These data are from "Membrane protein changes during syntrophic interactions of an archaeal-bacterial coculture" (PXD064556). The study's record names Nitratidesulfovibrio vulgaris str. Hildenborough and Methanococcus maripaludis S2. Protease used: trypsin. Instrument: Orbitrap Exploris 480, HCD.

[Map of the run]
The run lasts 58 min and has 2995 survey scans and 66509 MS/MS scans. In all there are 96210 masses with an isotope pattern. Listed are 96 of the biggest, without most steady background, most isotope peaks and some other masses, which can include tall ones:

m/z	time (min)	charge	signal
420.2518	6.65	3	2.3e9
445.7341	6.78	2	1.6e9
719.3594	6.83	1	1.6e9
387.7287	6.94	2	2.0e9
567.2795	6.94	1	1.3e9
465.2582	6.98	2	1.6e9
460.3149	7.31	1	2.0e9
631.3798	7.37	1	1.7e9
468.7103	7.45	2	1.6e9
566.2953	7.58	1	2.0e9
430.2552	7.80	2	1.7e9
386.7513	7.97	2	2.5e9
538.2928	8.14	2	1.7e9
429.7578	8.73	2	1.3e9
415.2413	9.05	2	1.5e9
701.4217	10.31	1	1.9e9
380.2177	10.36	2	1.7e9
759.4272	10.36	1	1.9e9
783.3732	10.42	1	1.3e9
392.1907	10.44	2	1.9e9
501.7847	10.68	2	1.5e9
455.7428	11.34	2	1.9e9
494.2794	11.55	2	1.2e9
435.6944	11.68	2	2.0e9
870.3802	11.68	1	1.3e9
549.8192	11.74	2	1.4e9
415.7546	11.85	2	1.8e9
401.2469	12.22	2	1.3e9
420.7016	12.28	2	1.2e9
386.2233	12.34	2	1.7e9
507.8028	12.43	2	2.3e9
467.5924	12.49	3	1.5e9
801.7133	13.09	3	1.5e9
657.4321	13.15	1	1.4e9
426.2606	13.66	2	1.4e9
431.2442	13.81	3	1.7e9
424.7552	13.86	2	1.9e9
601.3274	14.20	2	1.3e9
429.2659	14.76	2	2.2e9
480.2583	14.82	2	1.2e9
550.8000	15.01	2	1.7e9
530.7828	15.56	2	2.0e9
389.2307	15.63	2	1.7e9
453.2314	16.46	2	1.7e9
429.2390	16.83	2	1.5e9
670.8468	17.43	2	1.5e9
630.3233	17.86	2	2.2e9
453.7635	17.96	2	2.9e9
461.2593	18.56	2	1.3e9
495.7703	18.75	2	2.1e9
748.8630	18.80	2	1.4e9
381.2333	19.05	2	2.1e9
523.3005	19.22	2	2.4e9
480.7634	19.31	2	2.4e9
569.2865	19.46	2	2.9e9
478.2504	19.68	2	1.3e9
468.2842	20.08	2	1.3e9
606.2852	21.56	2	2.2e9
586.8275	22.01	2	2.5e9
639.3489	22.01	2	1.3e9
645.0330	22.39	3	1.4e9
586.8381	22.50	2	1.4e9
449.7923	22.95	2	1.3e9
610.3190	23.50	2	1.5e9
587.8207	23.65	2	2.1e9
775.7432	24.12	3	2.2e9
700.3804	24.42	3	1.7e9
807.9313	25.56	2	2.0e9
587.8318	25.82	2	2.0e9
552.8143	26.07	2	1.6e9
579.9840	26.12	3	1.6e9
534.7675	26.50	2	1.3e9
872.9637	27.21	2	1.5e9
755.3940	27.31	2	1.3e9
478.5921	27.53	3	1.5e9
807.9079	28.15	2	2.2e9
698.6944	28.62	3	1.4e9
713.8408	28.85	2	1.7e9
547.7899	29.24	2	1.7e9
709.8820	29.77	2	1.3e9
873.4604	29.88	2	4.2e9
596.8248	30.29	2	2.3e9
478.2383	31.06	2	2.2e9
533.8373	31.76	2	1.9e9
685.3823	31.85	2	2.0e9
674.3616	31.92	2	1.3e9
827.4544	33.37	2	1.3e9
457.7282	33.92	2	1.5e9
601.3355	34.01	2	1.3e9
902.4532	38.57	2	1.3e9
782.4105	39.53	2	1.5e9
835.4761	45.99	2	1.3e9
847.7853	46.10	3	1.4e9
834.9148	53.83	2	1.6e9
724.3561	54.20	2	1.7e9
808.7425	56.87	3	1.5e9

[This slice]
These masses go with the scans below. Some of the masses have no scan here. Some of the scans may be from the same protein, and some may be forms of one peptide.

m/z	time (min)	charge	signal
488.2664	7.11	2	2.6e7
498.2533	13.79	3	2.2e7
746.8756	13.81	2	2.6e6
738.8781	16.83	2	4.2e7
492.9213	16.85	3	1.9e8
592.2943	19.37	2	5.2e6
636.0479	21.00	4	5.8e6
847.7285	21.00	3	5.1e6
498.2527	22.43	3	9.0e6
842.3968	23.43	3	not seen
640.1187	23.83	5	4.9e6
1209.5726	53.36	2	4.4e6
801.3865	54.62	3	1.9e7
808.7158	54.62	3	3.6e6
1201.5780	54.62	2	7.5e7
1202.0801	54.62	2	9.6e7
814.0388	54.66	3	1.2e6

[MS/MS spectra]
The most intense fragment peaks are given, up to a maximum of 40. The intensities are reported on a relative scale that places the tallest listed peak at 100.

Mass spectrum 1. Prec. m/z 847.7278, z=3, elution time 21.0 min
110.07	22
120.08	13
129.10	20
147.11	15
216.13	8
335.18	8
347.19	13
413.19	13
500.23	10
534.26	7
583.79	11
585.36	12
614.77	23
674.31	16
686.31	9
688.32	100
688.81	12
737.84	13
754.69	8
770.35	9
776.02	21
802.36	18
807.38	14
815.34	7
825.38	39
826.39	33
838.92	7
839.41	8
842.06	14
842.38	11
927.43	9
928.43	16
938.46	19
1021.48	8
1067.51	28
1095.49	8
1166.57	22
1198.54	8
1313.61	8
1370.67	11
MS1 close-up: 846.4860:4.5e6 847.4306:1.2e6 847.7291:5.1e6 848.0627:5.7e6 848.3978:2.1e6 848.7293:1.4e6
Peak annotations:
- 147.11: y1
- 347.19: y3
- 688.32: y6
- 825.38: y7
- 413.19: y7²⁺
- 938.46: y8
- 1067.51: y9
- 534.26: y9²⁺
- 1166.57: y10
- 583.79: y10²⁺
- 1370.67: y12
- 807.38: y14²⁺
- 1021.48: y18²⁺
- 776.02: y20³⁺
- 216.13: b2
- 500.23: b4
- 815.34: b7
- 928.43: b8
- 614.77: b11²⁺
- 737.84: b13²⁺
- 802.36: b14²⁺
- 927.43: b16²⁺
- 129.10: y1-H2O
- 335.18: b3-H2O
- 826.39: precursor-CH4SO³⁺
- 842.06: precursor-NH3³⁺
- 110.07: imm. H
- 120.08: imm. F
Rank 1: SKHM[Oxidation]ADEINEGFVEIHPEDAEK 99%
From: F420-dependent formate dehydrogenase 1 subunit alpha (fdhA1, Q6LXQ1, Methanococcus maripaludis)

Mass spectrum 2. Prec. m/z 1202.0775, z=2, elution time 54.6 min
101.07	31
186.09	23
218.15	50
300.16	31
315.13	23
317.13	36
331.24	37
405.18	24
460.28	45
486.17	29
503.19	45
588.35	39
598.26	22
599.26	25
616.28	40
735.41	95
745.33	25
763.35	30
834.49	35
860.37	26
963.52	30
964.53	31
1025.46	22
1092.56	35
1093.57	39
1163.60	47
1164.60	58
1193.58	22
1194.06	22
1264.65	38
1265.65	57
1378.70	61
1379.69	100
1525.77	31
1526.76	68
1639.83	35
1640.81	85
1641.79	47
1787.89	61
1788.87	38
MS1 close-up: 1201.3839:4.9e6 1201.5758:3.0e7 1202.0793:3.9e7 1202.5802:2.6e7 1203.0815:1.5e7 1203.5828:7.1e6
Peak annotations:
- 218.15: y2
- 331.24: y3
- 460.28: y4
- 735.41: y6
- 963.52: y8
- 1092.56: y9
- 1163.60: y10
- 1264.65: y11
- 1378.70: y12
- 1525.77: y13
- 317.13: b3
- 503.19: b5
- 616.28: b6
- 763.35: b7
- 486.17: b5-NH3
- 598.26: b6-H2O
- 599.26: b6-NH3
- 745.33: b7-H2O
- 860.37: b8-NH3
- 186.09: internal GQ
- 300.16: internal GEL
- 315.13: internal QGE
- 405.18: internal FQE
- 101.07: imm. Q
- 964.53: y8 M+1
- 1093.57: y9 M+1
- 1164.60: y10 M+1
- 1265.65: y11 M+1
- 1379.69: y12 M+1
- 1526.76: y13 M+1
Rank 1: MGQGELFNFNTAEEVFQEIAK as its M+1 isotope 75%; MGQGELFN[Deamidated]FNTAEEVFQEIAK 20%
The 1 Da shift has two readings: isotope or deamidation.
From: F420-dependent formate dehydrogenase 1 subunit alpha (fdhA1, Q6LXQ1, Methanococcus maripaludis)

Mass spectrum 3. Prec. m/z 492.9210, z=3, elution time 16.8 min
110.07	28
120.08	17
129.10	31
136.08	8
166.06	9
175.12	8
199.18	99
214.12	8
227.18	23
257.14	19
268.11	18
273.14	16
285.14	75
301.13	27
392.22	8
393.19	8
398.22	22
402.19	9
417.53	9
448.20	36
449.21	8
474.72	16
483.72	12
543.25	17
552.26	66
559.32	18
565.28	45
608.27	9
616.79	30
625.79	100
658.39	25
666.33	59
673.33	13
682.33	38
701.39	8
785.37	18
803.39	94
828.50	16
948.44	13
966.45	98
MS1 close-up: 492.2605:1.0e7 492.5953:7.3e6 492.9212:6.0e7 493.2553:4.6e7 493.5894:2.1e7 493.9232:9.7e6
Peak annotations:
- 175.12: y1
- 565.28: y5
- 666.33: y6
- 803.39: y7
- 402.19: y7²⁺
- 966.45: y8
- 483.72: y8²⁺
- 552.26: y9²⁺
- 625.79: y10²⁺
- 417.53: y10³⁺
- 682.33: y11²⁺
- 227.18: b2
- 785.37: y7-H2O
- 393.19: y7-H2O²⁺
- 948.44: y8-H2O
- 474.72: y8-H2O²⁺
- 543.25: y9-H2O²⁺
- 616.79: y10-H2O²⁺
- 673.33: y11-H2O²⁺
- 199.18: a2
- 257.14: internal FH-CO
- 273.14: internal HY-CO
- 285.14: internal FH
- 301.13: internal HY
- 398.22: internal IFH
- 448.20: internal FHY
- 110.07: imm. H
- 120.08: imm. F
- 136.08: imm. Y
Rank 1: IIFHYHTGTMTR 99%
From: F420-dependent formate dehydrogenase 1 subunit alpha (fdhA1, Q6LXQ1, Methanococcus maripaludis)
Probable co-eluting peptide: GVGLVAGNVAK [z=2] - b3 214.12, y6 559.32, y7 658.39, y9 828.50

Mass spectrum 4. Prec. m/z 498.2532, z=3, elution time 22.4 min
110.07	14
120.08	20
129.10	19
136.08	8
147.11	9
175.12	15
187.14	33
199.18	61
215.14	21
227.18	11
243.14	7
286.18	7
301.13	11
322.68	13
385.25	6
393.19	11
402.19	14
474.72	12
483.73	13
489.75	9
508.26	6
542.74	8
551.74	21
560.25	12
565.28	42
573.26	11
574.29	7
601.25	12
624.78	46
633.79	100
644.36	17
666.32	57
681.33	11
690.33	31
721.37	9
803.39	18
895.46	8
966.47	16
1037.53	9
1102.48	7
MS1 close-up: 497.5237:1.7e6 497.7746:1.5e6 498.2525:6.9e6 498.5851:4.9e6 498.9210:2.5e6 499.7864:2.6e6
Compared with scan 3, the neutral mass is about 16.00 Da heavier. The peaks in common include that scan's b2, y1, y5, y6, y7, y7²⁺ and y8²⁺. Shifted by that mass, divided by the ion's charge: that scan's y9²⁺ to 560.25, y10²⁺ to 633.79, y11²⁺ to 690.33.
Peak annotations:
- 175.12: y1
- 508.26: y4
- 565.28: y5
- 666.32: y6
- 803.39: y7
- 402.19: y7²⁺
- 483.73: y8²⁺
- 560.25: y9²⁺
- 633.79: y10²⁺
- 690.33: y11²⁺
- 227.18: b2
- 393.19: y7-H2O²⁺
- 474.72: y8-H2O²⁺
- 1102.48: y9-NH3
- 551.74: y9-NH3²⁺
- 624.78: y10-H2O²⁺
- 681.33: y11-H2O²⁺
- 199.18: a2
- 301.13: internal FH[Oxidation]
- 601.25: internal FH[Oxidation]YH
- 110.07: imm. H
- 120.08: imm. F
- 136.08: imm. Y
Rank 1: IIFH[Oxidation]YHTGTMTR 90%
From: F420-dependent formate dehydrogenase 1 subunit alpha (fdhA1, Q6LXQ1, Methanococcus maripaludis)

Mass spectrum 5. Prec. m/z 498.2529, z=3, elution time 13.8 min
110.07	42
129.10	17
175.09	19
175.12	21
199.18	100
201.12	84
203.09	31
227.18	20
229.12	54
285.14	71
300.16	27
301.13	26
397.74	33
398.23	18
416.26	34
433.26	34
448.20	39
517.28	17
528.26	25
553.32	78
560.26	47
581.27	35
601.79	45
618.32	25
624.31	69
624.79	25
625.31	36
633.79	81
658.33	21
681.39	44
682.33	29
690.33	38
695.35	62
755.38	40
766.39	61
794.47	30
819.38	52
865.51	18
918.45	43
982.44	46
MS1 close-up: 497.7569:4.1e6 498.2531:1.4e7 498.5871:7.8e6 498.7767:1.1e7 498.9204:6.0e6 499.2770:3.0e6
Same precursor as scan 4, but 9 min earlier. A modification may sit on another residue here, which would move the fragments between the two sites. Shared peaks include that scan's b2, y1, y9²⁺, y10²⁺ and y11²⁺.
Peak annotations:
- 175.12: y1
- 581.27: y5
- 682.33: y6
- 819.38: y7
- 982.44: y8
- 560.26: y9²⁺
- 633.79: y10²⁺
- 690.33: y11²⁺
- 227.18: b2
- 517.28: y5-CH4SO
- 618.32: y6-CH4SO
- 755.38: y7-CH4SO
- 918.45: y8-CH4SO
- 528.26: y9-CH4SO²⁺
- 601.79: y10-CH4SO²⁺
- 624.79: y10-H2O²⁺
- 658.33: y11-CH4SO²⁺
- 199.18: a2
- 448.20: internal FHY
- 110.07: imm. H
Rank 1: IIFHYHTGTM[Oxidation]TR 99%
From: F420-dependent formate dehydrogenase 1 subunit alpha (fdhA1, Q6LXQ1, Methanococcus maripaludis)
Probable co-eluting peptide: MALQHAIGR [z=2] - b2 203.09, y4 416.26, y5 553.32, y6 681.39, y7 794.47, y8 865.51

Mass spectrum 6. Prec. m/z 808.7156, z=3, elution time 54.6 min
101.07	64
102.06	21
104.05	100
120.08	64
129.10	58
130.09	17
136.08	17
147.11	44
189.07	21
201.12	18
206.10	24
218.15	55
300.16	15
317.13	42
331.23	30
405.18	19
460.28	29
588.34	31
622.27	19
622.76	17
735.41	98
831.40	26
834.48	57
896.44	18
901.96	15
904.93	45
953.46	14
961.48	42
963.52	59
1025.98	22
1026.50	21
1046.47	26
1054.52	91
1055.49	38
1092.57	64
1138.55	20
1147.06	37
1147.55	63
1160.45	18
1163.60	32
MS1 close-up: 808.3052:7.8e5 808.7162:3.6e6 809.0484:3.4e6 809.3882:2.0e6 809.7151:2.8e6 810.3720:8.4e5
Peak annotations: nothing assigned
Rank 1: not identified

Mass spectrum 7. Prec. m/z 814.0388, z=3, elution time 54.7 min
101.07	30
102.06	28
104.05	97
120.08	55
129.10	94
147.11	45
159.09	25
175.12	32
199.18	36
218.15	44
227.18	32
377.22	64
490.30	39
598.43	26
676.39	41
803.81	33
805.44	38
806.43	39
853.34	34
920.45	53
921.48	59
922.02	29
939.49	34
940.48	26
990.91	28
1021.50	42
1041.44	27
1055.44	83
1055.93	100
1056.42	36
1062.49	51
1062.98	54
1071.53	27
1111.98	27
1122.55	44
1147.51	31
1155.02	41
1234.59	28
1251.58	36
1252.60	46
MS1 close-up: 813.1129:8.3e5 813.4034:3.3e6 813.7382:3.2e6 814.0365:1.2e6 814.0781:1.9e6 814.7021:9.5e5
Peak annotations:
- 147.11: y1
- 218.15: y2
- 1062.49: y18²⁺
- 1155.02: y20²⁺
- 129.10: y1-H2O
- 101.07: imm. Q
- 102.06: imm. E
- 104.05: imm. M
- 120.08: imm. F
Rank 1: MGQGELFNFNTAEEVFQEIAK + a potassium ion in place of a proton (+37.956 Da) (site open) 40%; something else 60%
From: F420-dependent formate dehydrogenase 1 subunit alpha (fdhA1, Q6LXQ1, Methanococcus maripaludis), if the peptide is right

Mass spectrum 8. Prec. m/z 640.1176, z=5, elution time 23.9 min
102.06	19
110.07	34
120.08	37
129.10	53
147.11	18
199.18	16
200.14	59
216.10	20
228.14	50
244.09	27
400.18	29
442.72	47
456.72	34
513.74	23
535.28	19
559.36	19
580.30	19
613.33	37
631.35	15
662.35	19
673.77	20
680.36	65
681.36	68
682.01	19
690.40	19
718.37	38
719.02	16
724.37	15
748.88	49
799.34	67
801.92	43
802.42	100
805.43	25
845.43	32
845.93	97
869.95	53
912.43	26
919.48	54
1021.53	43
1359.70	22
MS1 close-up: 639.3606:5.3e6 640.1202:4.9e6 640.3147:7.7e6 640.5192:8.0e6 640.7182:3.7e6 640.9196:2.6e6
Peak annotations:
- 147.11: y1
- 559.36: y5
- 690.40: y6
- 1359.70: y12
- 680.36: y12²⁺
- 748.88: y13²⁺
- 805.43: y14²⁺
- 869.95: y15²⁺
- 580.30: y15³⁺
- 919.48: y16²⁺
- 613.33: y16³⁺
- 662.35: y17³⁺
- 1021.53: y18²⁺
- 681.36: y18³⁺
- 724.37: y19³⁺
- 799.34: b7
- 400.18: b7²⁺
- 912.43: b8
- 456.72: b8²⁺
- 513.74: b9²⁺
- 129.10: y1-H2O
- 200.14: internal IN-CO
- 216.10: internal NE-CO
- 228.14: internal IN
- 244.09: internal NE
- 102.06: imm. E
- 110.07: imm. H
- 120.08: imm. F
Rank 1: SKHMADEINEGFVEIHPEDAEKMGIKNK 90%
From: F420-dependent formate dehydrogenase 1 subunit alpha (fdhA1, Q6LXQ1, Methanococcus maripaludis)

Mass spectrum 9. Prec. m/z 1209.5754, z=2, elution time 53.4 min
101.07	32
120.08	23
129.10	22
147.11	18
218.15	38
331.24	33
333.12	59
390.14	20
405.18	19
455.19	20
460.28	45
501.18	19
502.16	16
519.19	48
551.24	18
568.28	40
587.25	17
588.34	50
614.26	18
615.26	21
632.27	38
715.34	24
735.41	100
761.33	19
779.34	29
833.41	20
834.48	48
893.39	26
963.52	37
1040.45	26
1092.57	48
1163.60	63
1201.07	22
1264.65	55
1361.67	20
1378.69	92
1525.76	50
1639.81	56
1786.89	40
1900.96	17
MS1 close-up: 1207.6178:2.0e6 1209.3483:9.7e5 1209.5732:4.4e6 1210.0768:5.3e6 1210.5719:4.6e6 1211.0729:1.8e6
Peak annotations:
- 147.11: y1
- 218.15: y2
- 331.24: y3
- 460.28: y4
- 588.34: y5
- 735.41: y6
- 834.48: y7
- 963.52: y8
- 1092.57: y9
- 1163.60: y10
- 1264.65: y11
- 1378.69: y12
- 1525.76: y13
- 1639.81: y14
- 1786.89: y15
- 333.12: b3
- 390.14: b4
- 519.19: b5
- 632.27: b6
- 779.34: b7
- 893.39: b8
- 1040.45: b9
- 129.10: y1-H2O
- 1361.67: y12-NH3
- 501.18: b5-H2O
- 502.16: b5-NH3
- 568.28: b6-CH4SO
- 614.26: b6-H2O
- 715.34: b7-CH4SO
- 761.33: b7-H2O
- 1201.07: precursor-NH3²⁺
- 405.18: internal FQE
- 101.07: imm. Q
- 120.08: imm. F
Rank 1: M[Oxidation]GQGELFNFNTAEEVFQEIAK 99%
From: F420-dependent formate dehydrogenase 1 subunit alpha (fdhA1, Q6LXQ1, Methanococcus maripaludis)

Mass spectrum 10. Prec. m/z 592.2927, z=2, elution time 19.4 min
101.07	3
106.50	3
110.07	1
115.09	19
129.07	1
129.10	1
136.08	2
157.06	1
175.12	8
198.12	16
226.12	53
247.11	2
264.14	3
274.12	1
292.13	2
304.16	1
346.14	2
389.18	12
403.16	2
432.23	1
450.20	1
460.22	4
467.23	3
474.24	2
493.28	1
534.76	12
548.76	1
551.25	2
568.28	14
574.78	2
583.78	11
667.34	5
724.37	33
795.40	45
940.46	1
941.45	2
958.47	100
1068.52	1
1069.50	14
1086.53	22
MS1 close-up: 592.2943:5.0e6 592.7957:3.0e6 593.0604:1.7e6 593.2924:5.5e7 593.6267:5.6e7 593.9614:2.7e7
Peak annotations:
- 175.12: y1
- 304.16: y2
- 467.23: y3
- 568.28: y4
- 667.34: y5
- 724.37: y6
- 795.40: y7
- 958.47: y8
- 1086.53: y9
- 226.12: b2
- 389.18: b3
- 460.22: b4
- 450.20: y3-NH3
- 551.25: y4-NH3
- 940.46: y8-H2O
- 941.45: y8-NH3
- 1068.52: y9-H2O
- 1069.50: y9-NH3
- 534.76: y9-H2O²⁺
- 198.12: a2
- 583.78: precursor-NH3²⁺
- 129.07: internal AG
- 264.14: internal QY-CO
- 292.13: internal QY
- 101.07: imm. Q
- 136.08: imm. Y
Rank 1: PQYAGVTYER 99%
From: F420-dependent formate dehydrogenase 1 subunit alpha (fdhA1, Q6LXQ1, Methanococcus maripaludis)

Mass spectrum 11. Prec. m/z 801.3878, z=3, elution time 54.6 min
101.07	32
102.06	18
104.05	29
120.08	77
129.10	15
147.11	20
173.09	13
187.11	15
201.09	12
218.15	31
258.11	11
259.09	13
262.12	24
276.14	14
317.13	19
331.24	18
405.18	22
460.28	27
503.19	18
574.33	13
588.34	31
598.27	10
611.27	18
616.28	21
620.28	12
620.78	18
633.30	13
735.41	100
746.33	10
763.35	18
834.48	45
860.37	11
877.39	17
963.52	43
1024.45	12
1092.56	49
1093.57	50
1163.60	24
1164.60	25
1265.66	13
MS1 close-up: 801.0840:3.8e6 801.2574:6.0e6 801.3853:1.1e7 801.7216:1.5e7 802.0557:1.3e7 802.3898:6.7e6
Relative to scan 9, this peptide measures about 15.99 Da lighter. The peaks in common include that scan's y2, y3, y4, y6, y7, y8, y9 and y10. Shifted by that mass: scan 9's b3 to 317.13, b5 to 503.19, b6 to 616.28, b7 to 763.35, b8 to 877.39.
Peak annotations:
- 147.11: y1
- 218.15: y2
- 331.24: y3
- 460.28: y4
- 735.41: y6
- 834.48: y7
- 963.52: y8
- 1092.56: y9
- 1163.60: y10
- 317.13: b3
- 503.19: b5
- 616.28: b6
- 763.35: b7
- 877.39: b8
- 1024.45: b9
- 129.10: y1-H2O
- 598.27: b6-H2O
- 860.37: b8-NH3
- 173.09: internal TA
- 201.09: internal AE
- 258.11: internal QE
- 262.12: internal FN
- 276.14: internal FQ
- 405.18: internal FQE
- 101.07: imm. Q
- 102.06: imm. E
- 104.05: imm. M
- 120.08: imm. F
- 1093.57: y9 M+1
- 1164.60: y10 M+1
Rank 1: MGQGELFNFNTAEEVFQEIAK 99%
From: F420-dependent formate dehydrogenase 1 subunit alpha (fdhA1, Q6LXQ1, Methanococcus maripaludis)

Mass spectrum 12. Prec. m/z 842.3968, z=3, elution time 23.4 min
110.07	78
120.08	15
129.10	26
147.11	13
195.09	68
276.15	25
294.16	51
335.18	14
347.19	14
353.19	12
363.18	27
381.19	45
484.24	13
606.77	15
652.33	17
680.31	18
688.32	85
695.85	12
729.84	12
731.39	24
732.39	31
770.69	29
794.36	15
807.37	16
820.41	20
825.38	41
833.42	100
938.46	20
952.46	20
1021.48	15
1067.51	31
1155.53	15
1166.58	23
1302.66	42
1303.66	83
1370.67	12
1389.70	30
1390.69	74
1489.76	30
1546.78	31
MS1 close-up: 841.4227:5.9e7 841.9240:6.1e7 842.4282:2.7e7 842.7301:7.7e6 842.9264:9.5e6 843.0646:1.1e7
Relative to scan 1, the neutral mass is about 15.99 Da lighter. Recurring here: that scan's y3, y6, y7, y8, y9, y10, y12 and y18²⁺. Moved by the same mass, divided by the ion's charge: scan 1's b4 to 484.24, b11²⁺ to 606.77, b13²⁺ to 729.84, b14²⁺ to 794.36, y20³⁺ to 770.69.
Peak annotations:
- 147.11: y1
- 347.19: y3
- 688.32: y6
- 825.38: y7
- 938.46: y8
- 1067.51: y9
- 1166.58: y10
- 1370.67: y12
- 1021.48: y18²⁺
- 770.69: y20³⁺
- 353.19: b3
- 484.24: b4
- 606.77: b11²⁺
- 680.31: b12²⁺
- 729.84: b13²⁺
- 794.36: b14²⁺
- 129.10: y1-H2O
- 335.18: b3-H2O
- 110.07: imm. H
- 120.08: imm. F
Rank 1: SKHMADEINEGFVEIHPEDAEK 99%
From: F420-dependent formate dehydrogenase 1 subunit alpha (fdhA1, Q6LXQ1, Methanococcus maripaludis)

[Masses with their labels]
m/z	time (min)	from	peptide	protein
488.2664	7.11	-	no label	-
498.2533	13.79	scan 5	IIFHYHTGTM[Oxidation]TR	fdhA1
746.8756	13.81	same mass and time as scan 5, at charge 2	IIFHYHTGTM[Oxidation]TR	fdhA1
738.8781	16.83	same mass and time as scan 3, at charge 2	IIFHYHTGTMTR	fdhA1
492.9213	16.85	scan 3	IIFHYHTGTMTR	fdhA1
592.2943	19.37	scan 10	PQYAGVTYER	fdhA1
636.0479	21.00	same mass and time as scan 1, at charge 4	SKHM[Oxidation]ADEINEGFVEIHPEDAEK	fdhA1
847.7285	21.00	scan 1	SKHM[Oxidation]ADEINEGFVEIHPEDAEK	fdhA1
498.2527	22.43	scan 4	IIFH[Oxidation]YHTGTMTR	fdhA1
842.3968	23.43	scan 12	SKHMADEINEGFVEIHPEDAEK	fdhA1
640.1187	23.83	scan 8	SKHMADEINEGFVEIHPEDAEKMGIKNK	fdhA1
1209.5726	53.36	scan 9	M[Oxidation]GQGELFNFNTAEEVFQEIAK	fdhA1
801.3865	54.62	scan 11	MGQGELFNFNTAEEVFQEIAK	fdhA1
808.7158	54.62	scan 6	no label	-
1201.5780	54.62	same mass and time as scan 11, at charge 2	MGQGELFNFNTAEEVFQEIAK	fdhA1
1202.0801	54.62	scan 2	MGQGELFNFNTAEEVFQEIAK as its M+1 isotope (uncertain)	fdhA1
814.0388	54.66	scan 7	MGQGELFNFNTAEEVFQEIAK + a potassium ion in place of a proton (+37.956 Da) (site open) (only a guess)	fdhA1, if the peptide is right

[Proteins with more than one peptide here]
- Scans 1, 2, 3, 4, 5, 8, 9, 10, 11 and 12: 5 peptides of F420-dependent formate dehydrogenase 1 subunit alpha (fdhA1, Q6LXQ1, Methanococcus maripaludis). These scans cover residues 477-497, 500-509, 569-580 and 582-609 of its 674 residues. Scan 7 may belong here too.